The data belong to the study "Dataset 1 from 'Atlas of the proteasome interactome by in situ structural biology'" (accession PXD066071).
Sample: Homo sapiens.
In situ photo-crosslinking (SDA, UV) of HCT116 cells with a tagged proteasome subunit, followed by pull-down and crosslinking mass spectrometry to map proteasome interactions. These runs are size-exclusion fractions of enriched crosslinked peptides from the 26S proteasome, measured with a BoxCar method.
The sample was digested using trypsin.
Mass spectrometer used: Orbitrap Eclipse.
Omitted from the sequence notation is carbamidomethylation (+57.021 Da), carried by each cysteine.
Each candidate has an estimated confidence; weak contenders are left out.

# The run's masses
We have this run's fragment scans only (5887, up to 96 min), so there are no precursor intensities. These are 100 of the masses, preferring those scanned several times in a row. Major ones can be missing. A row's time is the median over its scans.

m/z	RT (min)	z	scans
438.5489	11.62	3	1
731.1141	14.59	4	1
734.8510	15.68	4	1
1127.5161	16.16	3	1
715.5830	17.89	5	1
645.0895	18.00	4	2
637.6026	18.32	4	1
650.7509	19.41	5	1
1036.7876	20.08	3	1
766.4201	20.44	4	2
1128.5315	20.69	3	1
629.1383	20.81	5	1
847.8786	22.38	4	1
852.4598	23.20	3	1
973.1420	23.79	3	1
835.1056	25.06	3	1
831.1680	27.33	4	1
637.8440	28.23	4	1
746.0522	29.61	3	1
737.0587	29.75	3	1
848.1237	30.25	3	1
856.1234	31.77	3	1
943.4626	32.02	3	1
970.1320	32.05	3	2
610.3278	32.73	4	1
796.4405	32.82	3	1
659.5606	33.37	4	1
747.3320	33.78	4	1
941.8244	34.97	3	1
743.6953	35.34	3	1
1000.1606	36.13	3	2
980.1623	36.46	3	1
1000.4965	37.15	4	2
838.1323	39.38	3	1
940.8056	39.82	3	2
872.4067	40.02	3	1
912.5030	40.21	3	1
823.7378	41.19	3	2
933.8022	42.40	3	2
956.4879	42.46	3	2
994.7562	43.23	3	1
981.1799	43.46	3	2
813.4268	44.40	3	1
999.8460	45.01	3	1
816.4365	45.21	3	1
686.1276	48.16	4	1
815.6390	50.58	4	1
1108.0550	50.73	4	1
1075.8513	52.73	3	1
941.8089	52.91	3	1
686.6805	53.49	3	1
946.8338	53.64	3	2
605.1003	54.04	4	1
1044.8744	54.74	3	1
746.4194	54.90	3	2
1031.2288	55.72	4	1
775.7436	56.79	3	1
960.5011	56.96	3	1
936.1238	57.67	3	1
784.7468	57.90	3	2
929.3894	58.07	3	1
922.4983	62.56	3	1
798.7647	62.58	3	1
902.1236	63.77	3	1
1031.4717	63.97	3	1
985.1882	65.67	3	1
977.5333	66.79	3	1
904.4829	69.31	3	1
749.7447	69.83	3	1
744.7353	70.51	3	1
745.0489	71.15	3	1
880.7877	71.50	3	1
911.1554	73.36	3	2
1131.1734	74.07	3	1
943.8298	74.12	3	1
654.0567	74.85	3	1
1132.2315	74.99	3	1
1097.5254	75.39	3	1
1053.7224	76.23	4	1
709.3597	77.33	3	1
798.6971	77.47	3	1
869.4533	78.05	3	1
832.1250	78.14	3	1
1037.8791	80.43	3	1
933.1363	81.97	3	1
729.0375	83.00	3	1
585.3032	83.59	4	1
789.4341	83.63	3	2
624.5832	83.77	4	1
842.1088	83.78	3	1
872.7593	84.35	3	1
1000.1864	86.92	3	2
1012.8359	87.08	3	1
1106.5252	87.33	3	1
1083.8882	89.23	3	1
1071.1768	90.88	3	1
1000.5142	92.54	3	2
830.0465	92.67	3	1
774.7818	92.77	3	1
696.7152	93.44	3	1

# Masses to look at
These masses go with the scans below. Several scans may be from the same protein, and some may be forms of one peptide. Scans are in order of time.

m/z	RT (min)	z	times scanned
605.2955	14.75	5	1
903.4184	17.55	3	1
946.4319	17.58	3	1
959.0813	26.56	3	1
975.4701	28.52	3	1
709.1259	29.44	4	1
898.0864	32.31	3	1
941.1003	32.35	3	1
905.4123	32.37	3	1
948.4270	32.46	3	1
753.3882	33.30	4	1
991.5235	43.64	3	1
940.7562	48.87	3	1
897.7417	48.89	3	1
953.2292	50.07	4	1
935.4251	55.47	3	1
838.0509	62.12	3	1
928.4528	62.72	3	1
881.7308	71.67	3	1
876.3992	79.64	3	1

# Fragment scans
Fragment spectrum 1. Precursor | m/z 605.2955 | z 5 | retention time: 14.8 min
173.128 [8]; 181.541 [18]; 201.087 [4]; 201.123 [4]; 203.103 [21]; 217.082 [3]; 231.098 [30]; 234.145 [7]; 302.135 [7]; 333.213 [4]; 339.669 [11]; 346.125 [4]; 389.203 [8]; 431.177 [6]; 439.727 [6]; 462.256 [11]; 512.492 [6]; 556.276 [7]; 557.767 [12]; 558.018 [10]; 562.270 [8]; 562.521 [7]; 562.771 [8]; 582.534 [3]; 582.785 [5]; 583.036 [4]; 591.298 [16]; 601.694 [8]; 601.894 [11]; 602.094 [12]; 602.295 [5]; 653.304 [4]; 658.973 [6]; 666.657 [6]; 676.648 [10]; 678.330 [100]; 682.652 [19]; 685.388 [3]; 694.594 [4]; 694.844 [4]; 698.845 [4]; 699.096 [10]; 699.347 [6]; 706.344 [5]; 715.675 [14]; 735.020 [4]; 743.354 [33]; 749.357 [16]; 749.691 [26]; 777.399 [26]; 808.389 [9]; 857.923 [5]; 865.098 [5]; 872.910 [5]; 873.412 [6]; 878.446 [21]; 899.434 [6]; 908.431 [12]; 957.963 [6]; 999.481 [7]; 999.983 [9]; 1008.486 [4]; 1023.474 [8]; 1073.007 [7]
Peak identities: 234.145 is y2, 333.213 is y3, 462.256 is y4, 591.298 is y5, 678.330 is y6, 339.669 is y6(2+), 777.399 is y7, 389.203 is y7(2+), 878.446 is y8, 439.727 is y8(2+), 231.098 is b2, 302.135 is b3, 431.177 is b4, 872.910 is b15(2+), 658.973 is b17(3+), 1023.474 is b18(2+), 682.652 is b18(3+), 1073.007 is b19(2+), 715.675 is b19(3+), 749.357 is b20(3+), 699.347 is y13-18(2+), 203.103 is a2, 601.694 is parent-18(5+), 601.894 is parent-17(5+), 173.128 is int VT-28, 201.087 is int EA, 201.123 is int VT, 217.082 is int SE, 346.125 is int SEE, 602.094 is parent-17(5+) M+1, 602.295 is parent-17(5+) M+2, 749.691 is b20(3+) M+1, 873.412 is b15(2+) M+1
Peptide: TEAEPTHVNEEKLEHETAVTVSEEVSK (0.99)
Source protein: A-kinase anchor protein 12 (AKAP12, Q02952)

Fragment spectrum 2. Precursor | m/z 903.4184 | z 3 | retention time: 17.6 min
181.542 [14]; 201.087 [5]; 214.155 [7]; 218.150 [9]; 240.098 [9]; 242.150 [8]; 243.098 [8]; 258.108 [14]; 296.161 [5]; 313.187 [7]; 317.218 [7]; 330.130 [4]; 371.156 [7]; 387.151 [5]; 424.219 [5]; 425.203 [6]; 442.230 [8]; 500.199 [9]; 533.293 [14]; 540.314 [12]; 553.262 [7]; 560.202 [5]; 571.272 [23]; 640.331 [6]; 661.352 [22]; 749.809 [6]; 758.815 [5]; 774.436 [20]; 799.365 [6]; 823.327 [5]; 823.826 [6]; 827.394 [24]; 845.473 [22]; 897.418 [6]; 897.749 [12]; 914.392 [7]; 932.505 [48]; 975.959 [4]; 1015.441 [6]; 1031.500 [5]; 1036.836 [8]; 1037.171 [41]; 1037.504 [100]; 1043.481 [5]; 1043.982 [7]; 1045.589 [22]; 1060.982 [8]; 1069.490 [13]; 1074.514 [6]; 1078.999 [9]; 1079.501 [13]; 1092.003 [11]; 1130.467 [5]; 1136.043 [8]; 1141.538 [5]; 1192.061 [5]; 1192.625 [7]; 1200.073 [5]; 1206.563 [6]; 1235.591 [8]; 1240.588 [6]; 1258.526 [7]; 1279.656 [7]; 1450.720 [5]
Peak identities: 218.150 is y2, 317.218 is y3, 533.293 is y5, 661.352 is y6, 774.436 is y7, 845.473 is y8, 932.505 is y9, 1045.589 is y10, 1192.625 is y11, 1279.656 is y12, 640.331 is y12(2+), 1450.720 is y14, 1069.490 is y20(2+), 242.150 is b2, 313.187 is b3, 442.230 is b4, 571.272 is b5, 799.365 is b7, 914.392 is b8, 1015.441 is b9, 1130.467 is b10, 1258.526 is b11, 1060.982 is y20-17(2+), 296.161 is b3-17, 424.219 is b4-18, 425.203 is b4-17, 553.262 is b5-18, 214.155 is a2, 897.418 is parent-18(3+), 897.749 is parent-17(3+), 201.087 is int AE, 330.130 is int AEE, 560.202 is int PMDTD
Peptide: QLAEEPMDTDQGNSM(+15.99)LSAIQSEVAK (0.99)
Source protein: a variant or close relative of Ubiquitin carboxyl-terminal hydrolase isozyme L5 (UCHL5, Q9Y5K5)

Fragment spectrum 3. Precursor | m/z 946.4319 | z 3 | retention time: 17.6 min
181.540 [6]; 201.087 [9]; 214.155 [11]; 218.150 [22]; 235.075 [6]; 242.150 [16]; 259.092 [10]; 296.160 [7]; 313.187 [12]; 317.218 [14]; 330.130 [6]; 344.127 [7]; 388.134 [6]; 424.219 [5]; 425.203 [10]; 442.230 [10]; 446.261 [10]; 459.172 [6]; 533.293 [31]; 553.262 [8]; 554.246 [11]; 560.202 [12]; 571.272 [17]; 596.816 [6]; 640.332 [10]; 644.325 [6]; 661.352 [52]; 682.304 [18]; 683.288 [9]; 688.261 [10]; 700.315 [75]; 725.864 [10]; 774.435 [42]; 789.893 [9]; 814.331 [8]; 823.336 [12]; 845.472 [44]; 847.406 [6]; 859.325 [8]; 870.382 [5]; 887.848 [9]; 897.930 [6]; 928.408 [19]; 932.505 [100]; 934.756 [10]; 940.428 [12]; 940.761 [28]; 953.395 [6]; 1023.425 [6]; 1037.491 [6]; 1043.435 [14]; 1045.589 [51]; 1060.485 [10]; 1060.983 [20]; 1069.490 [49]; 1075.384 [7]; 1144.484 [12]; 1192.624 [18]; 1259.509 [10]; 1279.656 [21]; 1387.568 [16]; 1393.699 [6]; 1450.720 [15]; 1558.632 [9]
Peak identities: 218.150 is y2, 317.218 is y3, 446.261 is y4, 533.293 is y5, 661.352 is y6, 774.435 is y7, 845.472 is y8, 932.505 is y9, 1045.589 is y10, 1192.624 is y11, 596.816 is y11(2+), 1279.656 is y12, 640.332 is y12(2+), 1393.699 is y13, 1450.720 is y14, 725.864 is y14(2+), 789.893 is y15(2+), 847.406 is y16(2+), 897.930 is y17(2+), 1069.490 is y20(2+), 242.150 is b2, 313.187 is b3, 442.230 is b4, 571.272 is b5, 700.315 is b6, 928.408 is b8, 1043.435 is b9, 1144.484 is b10, 1259.509 is b11, 1387.568 is b12, 1558.632 is b14, 644.325 is y6-17, 1037.491 is y20-64(2+), 1060.485 is y20-18(2+), 1060.983 is y20-17(2+), 296.160 is b3-17, 424.219 is b4-18, 425.203 is b4-17, 553.262 is b5-18, 554.246 is b5-17, 682.304 is b6-18, 683.288 is b6-17, 214.155 is a2, 940.428 is parent-18(3+), 940.761 is parent-17(3+), 201.087 is int AE, 235.075 is int SM(+15.99), 259.092 is int EE, 330.130 is int AEE, 344.127 is int PMD, 388.134 is int EEE, 459.172 is int AEEE, 560.202 is int PMDTD, 688.261 is int PMDTDQ
Peptide: QLAEEEPMDTDQGNSM(+15.99)LSAIQSEVAK (0.99)
Source protein: Ubiquitin carboxyl-terminal hydrolase isozyme L5 (UCHL5, Q9Y5K5)

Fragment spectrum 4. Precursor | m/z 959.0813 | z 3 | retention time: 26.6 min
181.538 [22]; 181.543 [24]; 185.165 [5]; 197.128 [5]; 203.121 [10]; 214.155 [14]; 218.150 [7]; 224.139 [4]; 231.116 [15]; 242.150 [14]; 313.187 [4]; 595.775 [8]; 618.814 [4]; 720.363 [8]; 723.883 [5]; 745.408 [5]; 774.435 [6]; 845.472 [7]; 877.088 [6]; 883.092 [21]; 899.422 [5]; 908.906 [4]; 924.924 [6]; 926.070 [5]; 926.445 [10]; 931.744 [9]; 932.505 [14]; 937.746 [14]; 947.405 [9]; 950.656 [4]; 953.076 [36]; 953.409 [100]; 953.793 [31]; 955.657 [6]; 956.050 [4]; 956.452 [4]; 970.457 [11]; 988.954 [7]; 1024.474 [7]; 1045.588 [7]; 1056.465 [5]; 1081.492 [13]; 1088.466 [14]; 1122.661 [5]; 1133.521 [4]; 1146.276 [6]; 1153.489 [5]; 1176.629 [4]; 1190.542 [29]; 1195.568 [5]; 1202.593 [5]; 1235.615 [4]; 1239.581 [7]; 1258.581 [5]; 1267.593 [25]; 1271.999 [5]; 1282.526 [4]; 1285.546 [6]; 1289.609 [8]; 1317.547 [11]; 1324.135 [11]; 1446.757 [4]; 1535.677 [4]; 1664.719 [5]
Peak identities: 218.150 is y2, 774.435 is y7, 845.472 is y8, 932.505 is y9, 1045.588 is y10, 1176.629 is y11, 908.906 is y17(2+), 1088.466 is y20(2+), 1317.547 is y24(2+), 242.150 is b2, 313.187 is b3, 1056.465 is y20-64(2+), 1285.546 is y24-64(2+), 224.139 is b2-18, 214.155 is a2, 937.746 is parent-64(3+), 953.076 is parent-18(3+), 953.409 is parent-17(3+)
Peptide: QLAEEEPM(+15.99)DTDQGNSMLSAIQSEVAK + a calcium ion in place of two protons (+37.947 Da) (site open) (0.40)
Source protein: Ubiquitin carboxyl-terminal hydrolase isozyme L5 (UCHL5, Q9Y5K5), if the peptide is right

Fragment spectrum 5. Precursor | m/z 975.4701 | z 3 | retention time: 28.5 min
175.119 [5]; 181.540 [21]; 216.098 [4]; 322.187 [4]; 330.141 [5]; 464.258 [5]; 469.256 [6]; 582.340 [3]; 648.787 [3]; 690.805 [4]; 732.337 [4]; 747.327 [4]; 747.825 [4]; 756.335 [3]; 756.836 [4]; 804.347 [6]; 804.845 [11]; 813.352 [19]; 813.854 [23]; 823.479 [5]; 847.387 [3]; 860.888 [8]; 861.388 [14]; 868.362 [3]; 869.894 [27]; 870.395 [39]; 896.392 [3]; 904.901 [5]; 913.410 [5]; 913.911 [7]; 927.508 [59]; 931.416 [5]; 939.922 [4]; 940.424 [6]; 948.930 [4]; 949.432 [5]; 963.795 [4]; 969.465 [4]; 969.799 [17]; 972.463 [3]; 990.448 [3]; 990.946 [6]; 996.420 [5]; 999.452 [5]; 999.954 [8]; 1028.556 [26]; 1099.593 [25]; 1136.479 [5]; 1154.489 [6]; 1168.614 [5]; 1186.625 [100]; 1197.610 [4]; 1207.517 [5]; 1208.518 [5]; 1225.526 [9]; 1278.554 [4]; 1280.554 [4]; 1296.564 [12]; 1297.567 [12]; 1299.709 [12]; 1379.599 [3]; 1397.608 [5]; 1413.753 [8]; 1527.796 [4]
Peak identities: 175.119 is y1, 322.187 is y2, 469.256 is y3, 582.340 is y4, 927.508 is y7, 464.258 is y7(2+), 1028.556 is y8, 1099.593 is y9, 1186.625 is y10, 1299.709 is y11, 1413.753 is y12, 1527.796 is y13, 868.362 is b7, 996.420 is b8, 1154.489 is b10, 1225.526 is b11, 1296.564 is b12, 648.787 is b12(2+), 1397.608 is b13, 756.335 is b14(2+), 813.352 is b15(2+), 869.894 is b16(2+), 913.410 is b17(2+), 948.930 is b18(2+), 999.452 is b19(2+), 1168.614 is y10-18, 1136.479 is b10-18, 1207.517 is b11-18, 1278.554 is b12-18, 1379.599 is b13-18, 747.327 is b14-18(2+), 804.347 is b15-18(2+), 804.845 is b15-17(2+), 860.888 is b16-18(2+), 861.388 is b16-17(2+), 904.901 is b17-17(2+), 939.922 is b18-18(2+), 940.424 is b18-17(2+), 990.448 is b19-18(2+), 990.946 is b19-17(2+), 969.465 is parent-18(3+), 969.799 is parent-17(3+), 216.098 is int TN, 330.141 is int TNN, 747.825 is b14-18(2+) M+1, 756.836 is b14(2+) M+1, 813.854 is b15(2+) M+1, 870.395 is b16(2+) M+1, 913.911 is b17(2+) M+1, 949.432 is b18(2+) M+1, 999.954 is b19(2+) M+1, 1208.518 is b11-18 M+1, 1297.567 is b12 M+1
Peptide: EVDVHQCQGTAATNNISATPTFLFFR (0.99)
Source protein: Thioredoxin-like protein 1 (TXNL1, O43396)

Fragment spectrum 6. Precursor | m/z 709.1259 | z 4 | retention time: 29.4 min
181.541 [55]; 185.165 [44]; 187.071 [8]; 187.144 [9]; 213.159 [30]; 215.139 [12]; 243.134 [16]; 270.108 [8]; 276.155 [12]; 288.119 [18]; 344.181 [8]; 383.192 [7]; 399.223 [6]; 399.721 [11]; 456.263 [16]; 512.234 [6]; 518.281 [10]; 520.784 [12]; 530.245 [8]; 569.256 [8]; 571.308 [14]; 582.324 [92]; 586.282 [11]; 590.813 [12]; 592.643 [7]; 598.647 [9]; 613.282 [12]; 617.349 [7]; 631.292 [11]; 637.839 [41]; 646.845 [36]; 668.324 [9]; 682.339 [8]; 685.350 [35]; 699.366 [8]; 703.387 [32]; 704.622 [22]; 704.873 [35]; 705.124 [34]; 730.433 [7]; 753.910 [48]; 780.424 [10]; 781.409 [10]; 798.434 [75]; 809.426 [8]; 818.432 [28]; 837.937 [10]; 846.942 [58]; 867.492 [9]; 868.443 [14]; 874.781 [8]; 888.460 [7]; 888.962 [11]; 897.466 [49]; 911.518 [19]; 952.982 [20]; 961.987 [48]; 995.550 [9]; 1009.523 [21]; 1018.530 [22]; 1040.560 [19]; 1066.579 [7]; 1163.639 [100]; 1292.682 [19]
Peak identities: 276.155 is y2, 518.281 is y4, 617.349 is y5, 730.433 is y6, 867.492 is y7, 995.550 is y9, 1066.579 is y10, 1163.639 is y11, 582.324 is y11(2+), 1292.682 is y12, 646.845 is y12(2+), 703.387 is y13(2+), 753.910 is y14(2+), 818.432 is y15(2+), 846.942 is y16(2+), 897.466 is y17(2+), 598.647 is y17(3+), 961.987 is y18(2+), 1018.530 is y19(2+), 213.159 is b2, 399.223 is b4, 571.308 is b6, 685.350 is b7, 798.434 is b8, 911.518 is b9, 1040.560 is b10, 637.839 is y12-18(2+), 809.426 is y15-18(2+), 837.937 is y16-18(2+), 888.460 is y17-18(2+), 952.982 is y18-18(2+), 1009.523 is y19-18(2+), 668.324 is b7-17, 780.424 is b8-18, 781.409 is b8-17, 185.165 is a2, 704.622 is parent-18(4+), 704.873 is parent-17(4+), 187.071 is int GE, 187.144 is int TL-28, 215.139 is int TL, 243.134 is int LE, 270.108 is int GET-18, 288.119 is int GET, 344.181 is int LET, 705.124 is parent-17(4+) M+1, 888.962 is y17-18(2+) M+1
Peptide: VLGETANILETGETLEPAGAHLVLEEK (0.99)
Source protein: A-kinase anchor protein 12 (AKAP12, Q02952)

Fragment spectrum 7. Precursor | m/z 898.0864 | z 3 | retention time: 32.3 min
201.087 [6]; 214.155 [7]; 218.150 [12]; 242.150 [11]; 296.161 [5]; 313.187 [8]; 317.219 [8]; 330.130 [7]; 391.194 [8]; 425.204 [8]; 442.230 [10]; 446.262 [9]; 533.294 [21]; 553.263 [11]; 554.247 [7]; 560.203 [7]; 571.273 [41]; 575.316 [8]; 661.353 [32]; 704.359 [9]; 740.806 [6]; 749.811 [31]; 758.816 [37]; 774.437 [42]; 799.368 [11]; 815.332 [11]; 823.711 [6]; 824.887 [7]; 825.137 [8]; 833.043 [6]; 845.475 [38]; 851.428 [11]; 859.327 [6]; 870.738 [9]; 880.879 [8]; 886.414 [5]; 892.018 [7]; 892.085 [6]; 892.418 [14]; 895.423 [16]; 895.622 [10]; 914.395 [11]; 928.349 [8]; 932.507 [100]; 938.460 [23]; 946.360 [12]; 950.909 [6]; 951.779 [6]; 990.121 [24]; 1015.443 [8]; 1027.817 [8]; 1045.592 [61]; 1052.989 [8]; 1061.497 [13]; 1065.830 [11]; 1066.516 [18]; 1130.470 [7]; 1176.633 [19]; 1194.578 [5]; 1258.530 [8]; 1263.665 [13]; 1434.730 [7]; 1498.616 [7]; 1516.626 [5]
Against scan 2, the neutral mass is about 16.00 Da lighter. The peaks in common include scan 2's y2, y3, y5, y6, y7, y8, y9 and y10. Moved by the same mass, divided by the ion's charge: that scan's y11 to 1176.633, y12 to 1263.665, y14 to 1434.730, y20(2+) to 1061.497.
Peak identities: 218.150 is y2, 317.219 is y3, 446.262 is y4, 533.294 is y5, 661.353 is y6, 774.437 is y7, 845.475 is y8, 932.507 is y9, 1045.592 is y10, 1176.633 is y11, 1263.665 is y12, 1434.730 is y14, 1061.497 is y20(2+), 242.150 is b2, 313.187 is b3, 442.230 is b4, 571.273 is b5, 799.368 is b7, 914.395 is b8, 1015.443 is b9, 1130.470 is b10, 1258.530 is b11, 1516.626 is b14, 1052.989 is y20-17(2+), 296.161 is b3-17, 425.204 is b4-17, 553.263 is b5-18, 554.247 is b5-17, 1498.616 is b14-18, 214.155 is a2, 892.085 is parent-18(3+), 892.418 is parent-17(3+), 201.087 is int AE, 330.130 is int AEE, 560.203 is int PMDTD
Peptide: QLAEEPMDTDQGNSMLSAIQSEVAK (0.99)
Source protein: a variant or close relative of Ubiquitin carboxyl-terminal hydrolase isozyme L5 (UCHL5, Q9Y5K5)

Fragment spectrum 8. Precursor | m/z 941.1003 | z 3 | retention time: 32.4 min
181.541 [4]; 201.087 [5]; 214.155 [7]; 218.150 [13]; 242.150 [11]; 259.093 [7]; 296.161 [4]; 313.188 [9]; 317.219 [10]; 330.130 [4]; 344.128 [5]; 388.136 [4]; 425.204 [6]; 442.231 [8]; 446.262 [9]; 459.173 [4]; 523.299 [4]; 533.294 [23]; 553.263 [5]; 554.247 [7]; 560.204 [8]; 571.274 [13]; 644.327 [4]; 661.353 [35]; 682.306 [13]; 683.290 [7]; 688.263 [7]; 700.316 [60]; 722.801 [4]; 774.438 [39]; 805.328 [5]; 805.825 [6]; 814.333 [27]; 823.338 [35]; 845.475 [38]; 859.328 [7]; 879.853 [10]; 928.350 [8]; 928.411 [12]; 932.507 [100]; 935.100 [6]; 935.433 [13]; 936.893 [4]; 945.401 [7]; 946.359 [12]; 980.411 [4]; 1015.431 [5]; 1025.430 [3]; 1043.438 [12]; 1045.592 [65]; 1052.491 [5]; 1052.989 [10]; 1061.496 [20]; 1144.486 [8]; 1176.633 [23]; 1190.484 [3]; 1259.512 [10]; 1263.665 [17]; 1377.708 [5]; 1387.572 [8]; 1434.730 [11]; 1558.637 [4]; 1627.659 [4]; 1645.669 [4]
Against scan 3, this peptide measures about 15.99 Da lighter. Recurring here: that scan's y3, y4, y5, y6, y7, y8, y9 and y10. Shifted by that mass, divided by the ion's charge: that scan's y11 to 1176.633, y12 to 1263.665, y13 to 1377.708, y14 to 1434.730, y20(2+) to 1061.496.
Peak identities: 218.150 is y2, 317.219 is y3, 446.262 is y4, 533.294 is y5, 661.353 is y6, 774.438 is y7, 845.475 is y8, 932.507 is y9, 1045.592 is y10, 523.299 is y10(2+), 1176.633 is y11, 1263.665 is y12, 1377.708 is y13, 1434.730 is y14, 1061.496 is y20(2+), 242.150 is b2, 313.188 is b3, 442.231 is b4, 571.274 is b5, 700.316 is b6, 928.411 is b8, 1043.438 is b9, 1144.486 is b10, 1259.512 is b11, 1387.572 is b12, 1558.637 is b14, 1645.669 is b15, 644.327 is y6-17, 1052.491 is y20-18(2+), 1052.989 is y20-17(2+), 296.161 is b3-17, 425.204 is b4-17, 553.263 is b5-18, 554.247 is b5-17, 682.306 is b6-18, 683.290 is b6-17, 1025.430 is b9-18, 1627.659 is b15-18, 214.155 is a2, 935.100 is parent-18(3+), 935.433 is parent-17(3+), 201.087 is int AE, 259.093 is int EE, 330.130 is int AEE, 344.128 is int PMD, 388.136 is int EEE, 459.173 is int AEEE, 560.204 is int PMDTD, 688.263 is int PMDTDQ
Peptide: QLAEEEPMDTDQGNSMLSAIQSEVAK (0.99)
Source protein: Ubiquitin carboxyl-terminal hydrolase isozyme L5 (UCHL5, Q9Y5K5)

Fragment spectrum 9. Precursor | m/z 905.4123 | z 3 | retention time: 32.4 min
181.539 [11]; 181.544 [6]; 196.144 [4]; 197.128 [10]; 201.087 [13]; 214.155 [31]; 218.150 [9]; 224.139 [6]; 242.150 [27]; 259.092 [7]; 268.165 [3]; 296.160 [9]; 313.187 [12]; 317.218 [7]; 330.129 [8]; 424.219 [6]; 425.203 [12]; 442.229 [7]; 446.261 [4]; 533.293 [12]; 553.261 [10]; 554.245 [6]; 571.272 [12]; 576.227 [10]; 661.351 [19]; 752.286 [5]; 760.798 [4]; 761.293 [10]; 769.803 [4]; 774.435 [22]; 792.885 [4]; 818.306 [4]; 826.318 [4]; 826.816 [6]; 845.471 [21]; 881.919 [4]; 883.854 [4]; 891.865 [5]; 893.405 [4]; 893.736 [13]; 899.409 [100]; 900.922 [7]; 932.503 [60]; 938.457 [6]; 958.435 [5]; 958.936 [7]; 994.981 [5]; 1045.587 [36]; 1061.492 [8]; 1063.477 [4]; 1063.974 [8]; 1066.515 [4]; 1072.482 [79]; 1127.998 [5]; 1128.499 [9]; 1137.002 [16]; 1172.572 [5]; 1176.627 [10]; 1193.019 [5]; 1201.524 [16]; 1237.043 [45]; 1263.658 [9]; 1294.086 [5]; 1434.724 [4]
Relative to scan 7, this peptide measures about 21.98 Da heavier. Recurring here: scan 7's y6, y7, y8, y9, y10, y11, y12 and y14. Moved by the same mass, divided by the ion's charge: scan 7's y20(2+) to 1072.482.
Peak identities: 218.150 is y2, 317.218 is y3, 446.261 is y4, 533.293 is y5, 661.351 is y6, 774.435 is y7, 845.471 is y8, 932.503 is y9, 1045.587 is y10, 1176.627 is y11, 1263.658 is y12, 1434.724 is y14, 900.922 is y17(2+), 958.435 is y18(2+), 1072.482 is y20(2+), 1137.002 is y21(2+), 1201.524 is y22(2+), 1237.043 is y23(2+), 242.150 is b2, 313.187 is b3, 442.229 is b4, 571.272 is b5, 1063.477 is y20-18(2+), 1063.974 is y20-17(2+), 1127.998 is y21-18(2+), 1128.499 is y21-17(2+), 1193.019 is y22-17(2+), 224.139 is b2-18, 296.160 is b3-17, 424.219 is b4-18, 425.203 is b4-17, 553.261 is b5-18, 554.245 is b5-17, 214.155 is a2, 899.409 is parent-18(3+), 201.087 is int AE, 259.092 is int EE, 330.129 is int AEE, 958.936 is y18(2+) M+1
Peptide: QLAEEPMDTDQGNSMLSAIQSEVAK plus a sodium ion in place of a proton (+21.982 Da), site not determined (0.90)
Source protein: a variant or close relative of Ubiquitin carboxyl-terminal hydrolase isozyme L5 (UCHL5, Q9Y5K5)

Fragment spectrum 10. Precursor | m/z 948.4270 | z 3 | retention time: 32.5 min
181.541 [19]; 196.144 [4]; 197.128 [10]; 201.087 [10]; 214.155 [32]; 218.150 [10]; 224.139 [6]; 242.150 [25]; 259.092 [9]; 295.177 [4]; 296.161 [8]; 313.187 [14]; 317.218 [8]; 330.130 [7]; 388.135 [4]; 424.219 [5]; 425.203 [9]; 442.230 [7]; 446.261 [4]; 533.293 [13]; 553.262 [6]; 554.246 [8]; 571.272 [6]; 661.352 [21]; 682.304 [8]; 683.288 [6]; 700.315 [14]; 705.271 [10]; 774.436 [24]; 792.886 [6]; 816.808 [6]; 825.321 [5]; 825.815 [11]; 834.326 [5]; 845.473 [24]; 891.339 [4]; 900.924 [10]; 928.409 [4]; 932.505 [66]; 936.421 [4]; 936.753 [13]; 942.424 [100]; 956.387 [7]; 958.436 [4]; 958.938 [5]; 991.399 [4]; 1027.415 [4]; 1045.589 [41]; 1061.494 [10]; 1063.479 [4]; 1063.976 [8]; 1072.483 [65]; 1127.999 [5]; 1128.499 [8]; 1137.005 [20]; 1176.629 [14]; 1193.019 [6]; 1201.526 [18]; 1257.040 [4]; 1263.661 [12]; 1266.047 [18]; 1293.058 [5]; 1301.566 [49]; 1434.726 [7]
Relative to scan 8, this peptide measures about 21.98 Da heavier. The peaks in common include that scan's y6, y7, y8, y9, y10, y11, y12 and y14. Moved by the same mass, divided by the ion's charge: that scan's y20(2+) to 1072.483.
Peak identities: 218.150 is y2, 317.218 is y3, 446.261 is y4, 533.293 is y5, 661.352 is y6, 774.436 is y7, 845.473 is y8, 932.505 is y9, 1045.589 is y10, 1176.629 is y11, 1263.661 is y12, 1434.726 is y14, 900.924 is y17(2+), 958.436 is y18(2+), 1072.483 is y20(2+), 1137.005 is y21(2+), 1201.526 is y22(2+), 1266.047 is y23(2+), 1301.566 is y24(2+), 242.150 is b2, 313.187 is b3, 442.230 is b4, 571.272 is b5, 700.315 is b6, 928.409 is b8, 1063.479 is y20-18(2+), 1063.976 is y20-17(2+), 1127.999 is y21-18(2+), 1128.499 is y21-17(2+), 1193.019 is y22-17(2+), 1257.040 is y23-18(2+), 1293.058 is y24-17(2+), 224.139 is b2-18, 295.177 is b3-18, 296.161 is b3-17, 424.219 is b4-18, 425.203 is b4-17, 553.262 is b5-18, 554.246 is b5-17, 682.304 is b6-18, 683.288 is b6-17, 214.155 is a2, 942.424 is parent-18(3+), 201.087 is int AE, 259.092 is int EE, 330.130 is int AEE, 388.135 is int EEE, 958.938 is y18(2+) M+1
Peptide: QLAEEEPMDTDQGNSMLSAIQSEVAK with a sodium ion in place of a proton (+21.982 Da) (unlocalised) (0.90)
Source protein: Ubiquitin carboxyl-terminal hydrolase isozyme L5 (UCHL5, Q9Y5K5)

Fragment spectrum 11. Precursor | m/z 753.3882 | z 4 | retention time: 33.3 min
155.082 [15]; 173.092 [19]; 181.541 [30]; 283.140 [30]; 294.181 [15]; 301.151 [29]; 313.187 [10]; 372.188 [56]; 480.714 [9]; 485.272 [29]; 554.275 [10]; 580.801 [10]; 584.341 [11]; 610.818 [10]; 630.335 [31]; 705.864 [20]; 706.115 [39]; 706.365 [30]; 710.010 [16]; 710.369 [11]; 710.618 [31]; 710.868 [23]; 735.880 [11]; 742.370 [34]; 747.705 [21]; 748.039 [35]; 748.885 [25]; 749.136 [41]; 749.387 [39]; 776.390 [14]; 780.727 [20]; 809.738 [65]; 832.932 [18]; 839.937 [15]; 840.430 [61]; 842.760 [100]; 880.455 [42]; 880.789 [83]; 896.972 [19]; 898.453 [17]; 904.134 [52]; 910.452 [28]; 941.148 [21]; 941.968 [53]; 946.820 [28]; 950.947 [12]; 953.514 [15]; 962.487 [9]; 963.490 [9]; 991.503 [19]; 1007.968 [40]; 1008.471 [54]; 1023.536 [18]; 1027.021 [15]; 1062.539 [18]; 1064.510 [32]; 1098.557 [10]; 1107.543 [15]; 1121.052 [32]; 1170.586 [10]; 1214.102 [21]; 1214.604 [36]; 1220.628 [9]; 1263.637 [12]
Peak identities: 294.181 is y2, 910.452 is y8, 1023.536 is y9, 580.801 is y10(2+), 630.335 is y11(2+), 950.947 is y16(2+), 1007.968 is y17(2+), 1064.510 is y18(2+), 710.010 is y18(3+), 1121.052 is y19(2+), 747.705 is y19(3+), 1170.586 is y20(2+), 780.727 is y20(3+), 1214.102 is y21(2+), 809.738 is y21(3+), 1263.637 is y22(2+), 842.760 is y22(3+), 880.455 is y23(3+), 904.134 is y24(3+), 946.820 is y25(3+), 710.369 is y25(4+), 173.092 is b2, 301.151 is b3, 372.188 is b4, 485.272 is b5, 584.341 is b6, 155.082 is b2-18, 283.140 is b3-18, 748.885 is parent-18(4+), 749.136 is parent-17(4+), 313.187 is int QAI, 710.618 is y25(4+) M+1, 710.868 is y25(4+) M+2, 748.039 is y19(3+) M+1, 749.387 is parent-17(4+) M+1, 880.789 is y23(3+) M+1, 1008.471 is y17(2+) M+1, 1214.604 is y21(2+) M+1
Peptide: ATQAIVSVLLNCTHQDVHLGETLSEFK (0.99)
Source protein: Ubiquitin carboxyl-terminal hydrolase isozyme L5 (UCHL5, Q9Y5K5)

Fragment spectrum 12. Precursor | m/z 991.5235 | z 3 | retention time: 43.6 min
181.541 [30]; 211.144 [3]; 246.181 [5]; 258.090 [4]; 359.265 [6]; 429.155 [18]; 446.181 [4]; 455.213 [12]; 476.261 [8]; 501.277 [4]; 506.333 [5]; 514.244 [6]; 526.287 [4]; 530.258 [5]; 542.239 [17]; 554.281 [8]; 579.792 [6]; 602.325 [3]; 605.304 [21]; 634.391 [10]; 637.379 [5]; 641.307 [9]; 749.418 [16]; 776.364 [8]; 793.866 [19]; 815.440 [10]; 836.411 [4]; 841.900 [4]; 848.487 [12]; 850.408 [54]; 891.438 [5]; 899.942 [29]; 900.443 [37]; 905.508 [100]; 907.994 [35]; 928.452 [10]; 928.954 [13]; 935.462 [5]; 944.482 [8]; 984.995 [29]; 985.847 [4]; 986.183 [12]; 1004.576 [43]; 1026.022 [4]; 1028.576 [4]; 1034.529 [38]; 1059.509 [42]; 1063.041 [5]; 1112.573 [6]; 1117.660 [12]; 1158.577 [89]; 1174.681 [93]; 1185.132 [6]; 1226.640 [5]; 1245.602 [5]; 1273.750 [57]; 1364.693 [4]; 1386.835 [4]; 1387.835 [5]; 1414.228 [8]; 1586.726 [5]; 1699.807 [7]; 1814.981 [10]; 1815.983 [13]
Peak identities: 246.181 is y2, 359.265 is y3, 506.333 is y4, 634.391 is y5, 749.418 is y6, 848.487 is y7, 905.508 is y8, 1004.576 is y9, 1117.660 is y10, 1174.681 is y11, 1273.750 is y12, 637.379 is y12(2+), 1386.835 is y13, 1814.981 is y17, 907.994 is y17(2+), 476.261 is b4, 605.304 is b5, 815.440 is b7, 944.482 is b8, 1059.509 is b9, 530.258 is b9(2+), 1158.577 is b10, 579.792 is b10(2+), 1586.726 is b14, 793.866 is b14(2+), 1699.807 is b15, 850.408 is b15(2+), 899.942 is b16(2+), 928.452 is b17(2+), 984.995 is b18(2+), 1034.529 is b19(2+), 1063.041 is b20(2+), 1112.573 is b21(2+), 841.900 is b15-17(2+), 1026.022 is b19-17(2+), 985.847 is parent-17(3+), 211.144 is int PI, 258.090 is int PC, 429.155 is int PCGN, 455.213 is int PIED, 542.239 is int PCGNI, 554.281 is int PIEDV, 641.307 is int PCGNIV, 900.443 is b16(2+) M+1, 928.954 is b17(2+) M+1, 986.183 is parent-17(3+) M+1, 1387.835 is y13 M+1, 1815.983 is y17 M+1
Peptide: GRYVEPIEDVPCGNIVGLVGVDQFLVK (0.99)
Source protein: Elongation factor 2 (EEF2, P13639)

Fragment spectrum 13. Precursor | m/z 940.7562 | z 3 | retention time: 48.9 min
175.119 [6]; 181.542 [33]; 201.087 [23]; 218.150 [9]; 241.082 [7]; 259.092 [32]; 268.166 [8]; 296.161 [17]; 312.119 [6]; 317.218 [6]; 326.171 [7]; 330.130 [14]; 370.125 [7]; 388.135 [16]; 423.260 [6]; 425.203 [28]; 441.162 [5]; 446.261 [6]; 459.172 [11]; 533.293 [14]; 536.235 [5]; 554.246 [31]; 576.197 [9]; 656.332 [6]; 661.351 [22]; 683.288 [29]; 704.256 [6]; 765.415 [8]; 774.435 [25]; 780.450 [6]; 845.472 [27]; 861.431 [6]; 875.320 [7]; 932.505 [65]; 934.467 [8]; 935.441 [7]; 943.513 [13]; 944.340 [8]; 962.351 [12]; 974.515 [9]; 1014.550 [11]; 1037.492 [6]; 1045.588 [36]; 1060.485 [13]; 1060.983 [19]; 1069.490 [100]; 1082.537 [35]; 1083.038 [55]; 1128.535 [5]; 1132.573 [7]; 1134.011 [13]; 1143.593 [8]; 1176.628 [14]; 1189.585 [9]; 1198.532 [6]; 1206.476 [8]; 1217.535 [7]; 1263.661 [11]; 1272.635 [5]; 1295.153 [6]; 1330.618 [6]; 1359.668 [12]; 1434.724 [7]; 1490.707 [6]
Compared with scan 3, the neutral mass is about 17.03 Da lighter. Shared peaks include that scan's y4, y5, y6, y7, y8, y9, y10 and y20(2+). Moved by the same mass: that scan's b3 to 296.161, b4 to 425.203, b5 to 554.246, b6 to 683.288.
Peak identities: 218.150 is y2, 317.218 is y3, 446.261 is y4, 533.293 is y5, 661.351 is y6, 774.435 is y7, 845.472 is y8, 932.505 is y9, 1045.588 is y10, 1176.628 is y11, 1263.661 is y12, 1434.724 is y14, 1069.490 is y20(2+), 1134.011 is y21(2+), 1198.532 is y22(2+), 296.161 is b3, 425.203 is b4, 554.246 is b5, 683.288 is b6, 1037.492 is y20-64(2+), 1060.485 is y20-18(2+), 1060.983 is y20-17(2+), 536.235 is b5-18, 268.166 is a3, 201.087 is int AE, 241.082 is int EE-18, 259.092 is int EE, 312.119 is int AEE-18, 330.130 is int AEE, 370.125 is int EEE-18, 388.135 is int EEE, 459.172 is int AEEE, 576.197 is int PM(+15.99)DTD, 704.256 is int PM(+15.99)DTDQ
Peptide: (-17.03)-QLAEEEPM(+15.99)DTDQGNSMLSAIQSEVAK (0.99)
Source protein: Ubiquitin carboxyl-terminal hydrolase isozyme L5 (UCHL5, Q9Y5K5)

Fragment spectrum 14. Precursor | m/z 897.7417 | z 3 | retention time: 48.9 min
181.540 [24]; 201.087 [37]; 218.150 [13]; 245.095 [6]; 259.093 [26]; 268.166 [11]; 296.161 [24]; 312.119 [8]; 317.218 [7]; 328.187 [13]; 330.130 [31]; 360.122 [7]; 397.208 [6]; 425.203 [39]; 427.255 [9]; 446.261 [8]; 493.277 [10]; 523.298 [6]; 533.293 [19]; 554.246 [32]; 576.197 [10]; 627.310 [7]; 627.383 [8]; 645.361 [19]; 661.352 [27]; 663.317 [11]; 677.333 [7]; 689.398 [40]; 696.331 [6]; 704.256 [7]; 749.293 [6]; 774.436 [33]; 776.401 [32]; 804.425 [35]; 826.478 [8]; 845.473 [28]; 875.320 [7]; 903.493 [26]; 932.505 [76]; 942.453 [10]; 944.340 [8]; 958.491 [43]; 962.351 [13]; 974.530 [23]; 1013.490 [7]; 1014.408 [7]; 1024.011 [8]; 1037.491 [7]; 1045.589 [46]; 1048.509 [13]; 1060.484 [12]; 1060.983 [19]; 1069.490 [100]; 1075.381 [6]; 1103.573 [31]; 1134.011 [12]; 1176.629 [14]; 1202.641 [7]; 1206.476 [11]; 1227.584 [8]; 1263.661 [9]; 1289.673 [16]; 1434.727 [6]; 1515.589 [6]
Against scan 2, the neutral mass is about 17.03 Da lighter. Recurring here: scan 2's y3, y5, y6, y7, y8, y9, y10 and y20(2+). Moved by the same mass: that scan's b3 to 296.161, b4 to 425.203, b5 to 554.246.
Peak identities: 218.150 is y2, 317.218 is y3, 446.261 is y4, 533.293 is y5, 661.352 is y6, 774.436 is y7, 845.473 is y8, 932.505 is y9, 1045.589 is y10, 523.298 is y10(2+), 1176.629 is y11, 1263.661 is y12, 1434.727 is y14, 1069.490 is y20(2+), 1134.011 is y21(2+), 296.161 is b3, 425.203 is b4, 554.246 is b5, 1014.408 is b9, 1515.589 is b14, 1037.491 is y20-64(2+), 1060.484 is y20-18(2+), 1060.983 is y20-17(2+), 268.166 is a3, 397.208 is a4, 201.087 is int AE, 245.095 is int PM(+15.99), 259.093 is int EE, 312.119 is int AEE-18, 330.130 is int AEE, 360.122 is int PM(+15.99)D, 576.197 is int PM(+15.99)DTD, 704.256 is int PM(+15.99)DTDQ
Peptide: (-17.03)-QLAEEPM(+15.99)DTDQGNSMLSAIQSEVAK (0.99)
Source protein: a variant or close relative of Ubiquitin carboxyl-terminal hydrolase isozyme L5 (UCHL5, Q9Y5K5)

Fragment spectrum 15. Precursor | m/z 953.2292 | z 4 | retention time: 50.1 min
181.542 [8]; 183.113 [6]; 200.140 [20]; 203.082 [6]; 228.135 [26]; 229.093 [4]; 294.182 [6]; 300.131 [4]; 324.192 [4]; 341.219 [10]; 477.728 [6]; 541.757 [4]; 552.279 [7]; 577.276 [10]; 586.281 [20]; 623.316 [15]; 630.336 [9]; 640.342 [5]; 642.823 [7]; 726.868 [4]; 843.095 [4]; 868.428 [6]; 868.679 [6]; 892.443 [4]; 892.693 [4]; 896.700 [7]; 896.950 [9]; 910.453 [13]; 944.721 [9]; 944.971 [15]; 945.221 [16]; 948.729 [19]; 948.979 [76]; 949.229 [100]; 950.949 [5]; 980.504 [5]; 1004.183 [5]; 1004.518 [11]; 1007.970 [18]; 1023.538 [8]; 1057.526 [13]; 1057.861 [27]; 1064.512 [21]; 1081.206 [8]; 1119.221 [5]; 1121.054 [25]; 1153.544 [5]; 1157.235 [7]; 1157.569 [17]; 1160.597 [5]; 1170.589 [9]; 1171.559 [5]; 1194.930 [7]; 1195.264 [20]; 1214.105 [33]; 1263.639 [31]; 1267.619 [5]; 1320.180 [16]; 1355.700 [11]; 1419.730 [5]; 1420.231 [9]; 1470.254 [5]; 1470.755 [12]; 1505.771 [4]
Relative to scan 11, the neutral mass is about 799.36 Da heavier. Shared peaks include scan 11's y11(2+), y16(2+), y17(2+), y18(2+), y19(2+), y20(2+), y21(2+) and y22(2+). Moved by the same mass: that scan's b4 to 1171.559 (b11 here).
Peak identities: 294.182 is y2, 910.453 is y8, 1023.538 is y9, 1160.597 is y10, 630.336 is y11(2+), 950.949 is y16(2+), 1007.970 is y17(2+), 1064.512 is y18(2+), 1121.054 is y19(2+), 1170.589 is y20(2+), 1214.105 is y21(2+), 1263.639 is y22(2+), 1320.180 is y23(2+), 1355.700 is y24(2+), 1419.730 is y25(2+), 1470.254 is y26(2+), 980.504 is y26(3+), 1505.771 is y27(2+), 1004.183 is y27(3+), 1057.526 is y28(3+), 1081.206 is y29(3+), 1119.221 is y30(3+), 1157.235 is y31(3+), 1194.930 is y32(3+), 228.135 is b2, 341.219 is b3, 640.342 is b6, 1171.559 is b11, 892.443 is y8-18, 324.192 is b3-17, 552.279 is b5-17, 623.316 is b6-17, 1153.544 is b11-18, 1267.619 is b12-17, 200.140 is a2, 948.729 is parent-18(4+), 948.979 is parent-17(4+), 229.093 is int NN, 300.131 is int NNA, 949.229 is parent-17(4+) M+1, 1004.518 is y27(3+) M+1, 1057.861 is y28(3+) M+1, 1157.569 is y31(3+) M+1, 1195.264 is y32(3+) M+1, 1420.231 is y25(2+) M+1, 1470.755 is y26(2+) M+1
Peptide: QVINNACATQAIVSVLLNCTHQDVHLGETLSEFK (0.99)
Source protein: Ubiquitin carboxyl-terminal hydrolase isozyme L5 (UCHL5, Q9Y5K5)

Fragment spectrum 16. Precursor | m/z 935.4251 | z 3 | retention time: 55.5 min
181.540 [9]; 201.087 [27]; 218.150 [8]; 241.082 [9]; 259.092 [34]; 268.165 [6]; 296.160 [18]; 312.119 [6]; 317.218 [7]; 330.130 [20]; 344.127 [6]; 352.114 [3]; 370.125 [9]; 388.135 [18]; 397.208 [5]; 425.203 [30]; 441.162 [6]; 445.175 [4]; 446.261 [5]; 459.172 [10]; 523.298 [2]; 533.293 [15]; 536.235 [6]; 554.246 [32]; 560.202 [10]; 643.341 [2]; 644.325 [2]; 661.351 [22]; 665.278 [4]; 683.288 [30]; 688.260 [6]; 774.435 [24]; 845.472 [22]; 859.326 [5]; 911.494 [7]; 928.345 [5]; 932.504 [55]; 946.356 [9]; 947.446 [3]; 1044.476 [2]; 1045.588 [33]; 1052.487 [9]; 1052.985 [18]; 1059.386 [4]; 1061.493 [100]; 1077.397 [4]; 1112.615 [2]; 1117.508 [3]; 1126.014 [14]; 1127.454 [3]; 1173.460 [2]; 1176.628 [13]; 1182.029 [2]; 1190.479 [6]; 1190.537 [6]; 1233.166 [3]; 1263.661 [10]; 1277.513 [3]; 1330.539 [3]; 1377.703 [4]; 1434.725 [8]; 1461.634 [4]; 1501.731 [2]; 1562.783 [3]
Compared with scan 13, the neutral mass is about 15.99 Da lighter. The peaks in common include that scan's y6, y7, y8, y9, y10, y11, y12 and y14. Shifted by that mass, divided by the ion's charge: that scan's y20(2+) to 1061.493, y21(2+) to 1126.014, y22(2+) to 1190.537.
Peak identities: 218.150 is y2, 317.218 is y3, 446.261 is y4, 533.293 is y5, 661.351 is y6, 774.435 is y7, 845.472 is y8, 932.504 is y9, 1045.588 is y10, 523.298 is y10(2+), 1176.628 is y11, 1263.661 is y12, 1377.703 is y13, 1434.725 is y14, 1562.783 is y15, 947.446 is y18(2+), 1061.493 is y20(2+), 1126.014 is y21(2+), 1190.537 is y22(2+), 296.160 is b3, 425.203 is b4, 554.246 is b5, 683.288 is b6, 1127.454 is b10, 643.341 is y6-18, 644.325 is y6-17, 1052.487 is y20-18(2+), 1052.985 is y20-17(2+), 1117.508 is y21-17(2+), 1182.029 is y22-17(2+), 536.235 is b5-18, 665.278 is b6-18, 268.165 is a3, 397.208 is a4, 201.087 is int AE, 241.082 is int EE-18, 259.092 is int EE, 312.119 is int AEE-18, 330.130 is int AEE, 344.127 is int PMD, 370.125 is int EEE-18, 388.135 is int EEE, 445.175 is int PMDT, 459.172 is int AEEE, 560.202 is int PMDTD, 688.260 is int PMDTDQ
Peptide: (-17.03)-QLAEEEPMDTDQGNSMLSAIQSEVAK (0.99)
Source protein: Ubiquitin carboxyl-terminal hydrolase isozyme L5 (UCHL5, Q9Y5K5)

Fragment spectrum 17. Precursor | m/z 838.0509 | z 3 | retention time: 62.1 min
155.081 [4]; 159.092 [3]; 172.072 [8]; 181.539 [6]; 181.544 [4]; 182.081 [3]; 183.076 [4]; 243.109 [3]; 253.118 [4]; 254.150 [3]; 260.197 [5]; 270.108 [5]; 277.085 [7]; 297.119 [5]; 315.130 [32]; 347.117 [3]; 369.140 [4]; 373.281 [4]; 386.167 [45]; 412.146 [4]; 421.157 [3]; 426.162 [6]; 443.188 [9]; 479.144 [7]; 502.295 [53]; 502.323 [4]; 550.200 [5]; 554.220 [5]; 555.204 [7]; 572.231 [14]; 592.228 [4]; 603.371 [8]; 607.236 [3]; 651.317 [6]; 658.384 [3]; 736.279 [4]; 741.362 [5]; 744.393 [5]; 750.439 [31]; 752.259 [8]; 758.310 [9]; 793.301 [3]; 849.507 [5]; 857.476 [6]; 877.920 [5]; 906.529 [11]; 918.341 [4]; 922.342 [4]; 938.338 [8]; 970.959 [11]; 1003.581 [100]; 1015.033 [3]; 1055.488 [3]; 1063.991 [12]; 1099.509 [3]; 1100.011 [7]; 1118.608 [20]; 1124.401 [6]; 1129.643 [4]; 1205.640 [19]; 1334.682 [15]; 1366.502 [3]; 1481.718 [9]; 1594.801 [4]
Peak identities: 260.197 is y2, 373.281 is y3, 502.323 is y4, 603.371 is y5, 750.439 is y6, 849.507 is y7, 906.529 is y8, 1003.581 is y9, 502.295 is y9(2+), 1118.608 is y10, 1205.640 is y11, 1334.682 is y12, 1481.718 is y13, 741.362 is y13(2+), 1594.801 is y14, 877.920 is y15(2+), 970.959 is y16(2+), 1063.991 is y18(2+), 1099.509 is y19(2+), 315.130 is b3, 386.167 is b4, 443.188 is b5, 572.231 is b6, 758.310 is b7, 918.341 is b8, 1055.488 is y18-17(2+), 183.076 is b2-18, 297.119 is b3-18, 369.140 is b4-17, 426.162 is b5-17, 554.220 is b6-18, 555.204 is b6-17, 155.081 is int PG, 172.072 is int GN, 243.109 is int GNA, 254.150 is int PGV, 270.108 is int DPG, 277.085 is int M(+15.99)E, 347.117 is int WC, 421.157 is int CLM(+15.99), 479.144 is int M(+15.99)ESD, 550.200 is int CLM(+15.99)E, 607.236 is int WCLM(+15.99), 159.092 is imm W, 1100.011 is y19(2+) M+1
Peptide: (+42.01)-TGNAGEWCLM(+15.99)ESDPGVFTELIK (0.99)
Source protein: Ubiquitin carboxyl-terminal hydrolase isozyme L5 (UCHL5, Q9Y5K5)

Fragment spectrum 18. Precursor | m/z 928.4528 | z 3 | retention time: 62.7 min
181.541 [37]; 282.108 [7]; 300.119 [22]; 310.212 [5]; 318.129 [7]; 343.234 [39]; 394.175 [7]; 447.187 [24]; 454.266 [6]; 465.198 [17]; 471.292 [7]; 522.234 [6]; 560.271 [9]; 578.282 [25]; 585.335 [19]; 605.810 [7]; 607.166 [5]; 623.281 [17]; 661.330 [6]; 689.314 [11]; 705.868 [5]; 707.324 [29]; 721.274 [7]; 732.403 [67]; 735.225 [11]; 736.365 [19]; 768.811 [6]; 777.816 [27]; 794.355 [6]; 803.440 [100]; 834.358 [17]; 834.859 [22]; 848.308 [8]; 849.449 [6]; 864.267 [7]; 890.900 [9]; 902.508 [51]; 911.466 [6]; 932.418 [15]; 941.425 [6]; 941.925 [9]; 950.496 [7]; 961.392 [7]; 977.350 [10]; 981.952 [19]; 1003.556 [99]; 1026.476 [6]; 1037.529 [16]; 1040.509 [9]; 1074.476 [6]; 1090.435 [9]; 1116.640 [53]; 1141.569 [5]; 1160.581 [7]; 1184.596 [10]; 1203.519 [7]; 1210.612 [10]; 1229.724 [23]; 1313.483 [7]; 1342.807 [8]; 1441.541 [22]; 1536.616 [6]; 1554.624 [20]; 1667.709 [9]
Peak identities: 343.234 is y3, 471.292 is y4, 585.335 is y5, 732.403 is y6, 803.440 is y7, 902.508 is y8, 1003.556 is y9, 1116.640 is y10, 1229.724 is y11, 1342.807 is y12, 318.129 is b3, 465.198 is b4, 578.282 is b5, 707.324 is b6, 794.355 is b7, 1313.483 is b11, 1441.541 is b12, 1554.624 is b13, 1667.709 is b14, 454.266 is y4-17, 300.119 is b3-18, 447.187 is b4-18, 560.271 is b5-18, 689.314 is b6-18, 1536.616 is b13-18
Peptide: DTTFLESDCDEQLLITVAFNQPVK (0.99)
Source protein: Thioredoxin-like protein 1 (TXNL1, O43396)

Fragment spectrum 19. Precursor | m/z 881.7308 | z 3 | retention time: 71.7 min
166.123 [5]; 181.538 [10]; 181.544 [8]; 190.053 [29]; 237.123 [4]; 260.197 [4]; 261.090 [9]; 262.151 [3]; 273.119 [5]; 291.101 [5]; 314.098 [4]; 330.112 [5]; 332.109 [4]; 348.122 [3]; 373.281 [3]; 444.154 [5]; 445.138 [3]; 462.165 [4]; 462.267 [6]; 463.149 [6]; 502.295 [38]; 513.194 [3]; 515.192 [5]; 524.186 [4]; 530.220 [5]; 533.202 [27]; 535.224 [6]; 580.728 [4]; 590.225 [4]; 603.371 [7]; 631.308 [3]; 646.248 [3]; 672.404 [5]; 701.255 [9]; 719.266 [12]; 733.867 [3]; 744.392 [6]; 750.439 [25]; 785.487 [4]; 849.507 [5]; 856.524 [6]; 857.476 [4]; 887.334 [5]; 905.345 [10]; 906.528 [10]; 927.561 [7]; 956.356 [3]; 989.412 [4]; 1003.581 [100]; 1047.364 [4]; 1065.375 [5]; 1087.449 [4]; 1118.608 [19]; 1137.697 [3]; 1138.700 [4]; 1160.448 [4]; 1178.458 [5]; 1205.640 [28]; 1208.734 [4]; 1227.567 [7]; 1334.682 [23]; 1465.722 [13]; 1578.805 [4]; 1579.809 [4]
Against scan 17, this peptide measures about 131.04 Da heavier. Recurring here: scan 17's y6, y7, y8, y9, y9(2+), y10, y11 and y12.
Peak identities: 260.197 is y2, 373.281 is y3, 603.371 is y5, 750.439 is y6, 849.507 is y7, 906.528 is y8, 1003.581 is y9, 502.295 is y9(2+), 1118.608 is y10, 1205.640 is y11, 1334.682 is y12, 1465.722 is y13, 1578.805 is y14, 1227.567 is y22(2+), 190.053 is b1, 291.101 is b2, 348.122 is b3, 462.165 is b4, 533.202 is b5, 590.225 is b6, 719.266 is b7, 905.345 is b8, 1065.375 is b9, 1178.458 is b10, 330.112 is b3-18, 444.154 is b4-18, 445.138 is b4-17, 515.192 is b5-18, 701.255 is b7-18, 887.334 is b8-18, 1047.364 is b9-18, 1160.448 is b10-18, 261.090 is int ME, 273.119 is int TGN, 314.098 is int ESD-18, 332.109 is int ESD, 463.149 is int MESD, 631.308 is int PGVFTE, 1579.809 is y14 M+1
Peptide: (+42.01)-M(+15.99)TGNAGEWCLMESDPGVFTELIK (0.99)
Source protein: Ubiquitin carboxyl-terminal hydrolase isozyme L5 (UCHL5, Q9Y5K5)

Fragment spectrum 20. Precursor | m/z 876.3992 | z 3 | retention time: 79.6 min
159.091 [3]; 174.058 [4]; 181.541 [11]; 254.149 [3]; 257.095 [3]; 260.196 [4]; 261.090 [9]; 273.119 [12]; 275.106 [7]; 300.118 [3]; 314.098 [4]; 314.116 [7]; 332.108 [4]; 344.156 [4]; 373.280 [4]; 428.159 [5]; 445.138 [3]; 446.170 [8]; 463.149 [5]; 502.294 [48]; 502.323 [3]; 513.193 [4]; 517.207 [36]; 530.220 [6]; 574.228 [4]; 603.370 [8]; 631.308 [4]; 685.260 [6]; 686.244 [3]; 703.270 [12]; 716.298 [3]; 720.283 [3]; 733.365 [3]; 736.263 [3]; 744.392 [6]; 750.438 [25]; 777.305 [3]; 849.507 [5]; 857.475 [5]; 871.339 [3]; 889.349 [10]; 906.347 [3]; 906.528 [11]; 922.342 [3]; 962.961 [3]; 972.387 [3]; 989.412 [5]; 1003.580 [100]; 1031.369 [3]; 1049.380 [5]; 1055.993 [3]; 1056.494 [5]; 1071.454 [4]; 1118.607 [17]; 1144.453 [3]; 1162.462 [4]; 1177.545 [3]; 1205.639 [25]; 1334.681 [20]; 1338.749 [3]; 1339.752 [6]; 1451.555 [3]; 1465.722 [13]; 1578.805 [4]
Compared with scan 19, the neutral mass is about 15.99 Da lighter. The peaks in common include that scan's y8, y9, y9(2+), y10, y11, y12, y13 and y14. Moved by the same mass: scan 19's b1 to 174.058, b2 to 275.106, b4 to 446.170, b5 to 517.207, b6 to 574.228.
Peak identities: 260.196 is y2, 373.280 is y3, 502.323 is y4, 603.370 is y5, 750.438 is y6, 849.507 is y7, 906.528 is y8, 1003.580 is y9, 502.294 is y9(2+), 1118.607 is y10, 1205.639 is y11, 1334.681 is y12, 1465.722 is y13, 733.365 is y13(2+), 1578.805 is y14, 962.961 is y16(2+), 1055.993 is y18(2+), 174.058 is b1, 275.106 is b2, 446.170 is b4, 517.207 is b5, 574.228 is b6, 703.270 is b7, 889.349 is b8, 1049.380 is b9, 1162.462 is b10, 257.095 is b2-18, 314.116 is b3-18, 428.159 is b4-18, 685.260 is b7-18, 686.244 is b7-17, 871.339 is b8-18, 1031.369 is b9-18, 1144.453 is b10-18, 254.149 is int PGV, 261.090 is int ME, 273.119 is int TGN, 300.118 is int SDP, 314.098 is int ESD-18, 332.108 is int ESD, 344.156 is int TGNA, 463.149 is int MESD, 631.308 is int PGVFTE, 159.091 is imm W, 1056.494 is y18(2+) M+1
Peptide: (+42.01)-MTGNAGEWCLMESDPGVFTELIK (0.99)
Source protein: Ubiquitin carboxyl-terminal hydrolase isozyme L5 (UCHL5, Q9Y5K5)

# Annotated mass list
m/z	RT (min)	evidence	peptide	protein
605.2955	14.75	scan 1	TEAEPTHVNEEKLEHETAVTVSEEVSK	AKAP12
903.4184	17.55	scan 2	QLAEEPMDTDQGNSM(+15.99)LSAIQSEVAK	a variant or close relative of UCHL5
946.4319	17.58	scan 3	QLAEEEPMDTDQGNSM(+15.99)LSAIQSEVAK	UCHL5
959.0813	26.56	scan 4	QLAEEEPM(+15.99)DTDQGNSMLSAIQSEVAK with a calcium ion in place of two protons (+37.947 Da); the site is not settled (only a guess)	UCHL5, if the peptide is right
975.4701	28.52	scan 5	EVDVHQCQGTAATNNISATPTFLFFR	TXNL1
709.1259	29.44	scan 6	VLGETANILETGETLEPAGAHLVLEEK	AKAP12
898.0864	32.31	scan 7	QLAEEPMDTDQGNSMLSAIQSEVAK	a variant or close relative of UCHL5
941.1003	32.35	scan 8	QLAEEEPMDTDQGNSMLSAIQSEVAK	UCHL5
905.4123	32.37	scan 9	QLAEEPMDTDQGNSMLSAIQSEVAK and a sodium ion in place of a proton (+21.982 Da), position not fixed by the fragments	a variant or close relative of UCHL5
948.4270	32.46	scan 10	QLAEEEPMDTDQGNSMLSAIQSEVAK with a sodium ion in place of a proton (+21.982 Da); the site is not settled	UCHL5
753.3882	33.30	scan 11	ATQAIVSVLLNCTHQDVHLGETLSEFK	UCHL5
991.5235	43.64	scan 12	GRYVEPIEDVPCGNIVGLVGVDQFLVK	EEF2
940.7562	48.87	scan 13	(-17.03)-QLAEEEPM(+15.99)DTDQGNSMLSAIQSEVAK	UCHL5
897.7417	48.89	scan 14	(-17.03)-QLAEEPM(+15.99)DTDQGNSMLSAIQSEVAK	a variant or close relative of UCHL5
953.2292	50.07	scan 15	QVINNACATQAIVSVLLNCTHQDVHLGETLSEFK	UCHL5
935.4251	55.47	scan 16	(-17.03)-QLAEEEPMDTDQGNSMLSAIQSEVAK	UCHL5
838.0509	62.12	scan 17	(+42.01)-TGNAGEWCLM(+15.99)ESDPGVFTELIK	UCHL5
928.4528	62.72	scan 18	DTTFLESDCDEQLLITVAFNQPVK	TXNL1
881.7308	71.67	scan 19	(+42.01)-M(+15.99)TGNAGEWCLMESDPGVFTELIK	UCHL5
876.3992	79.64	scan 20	(+42.01)-MTGNAGEWCLMESDPGVFTELIK	UCHL5

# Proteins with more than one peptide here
- Scans 1 and 6: 2 peptides of A-kinase anchor protein 12 (AKAP12, Q02952). These scans cover residues 1346-1372 and 1430-1456 of its 1782 residues.
- Scans 2, 3, 7, 8, 9, 10, 11, 13, 14, 15, 16, 17, 19 and 20: 6 peptides of Ubiquitin carboxyl-terminal hydrolase isozyme L5 (UCHL5, Q9Y5K5) or of its close relatives. Scan 4 may belong here too.
- Scans 5 and 18: 2 peptides of Thioredoxin-like protein 1 (TXNL1, O43396). These scans cover residues 58-83 and 153-176 of its 289 residues.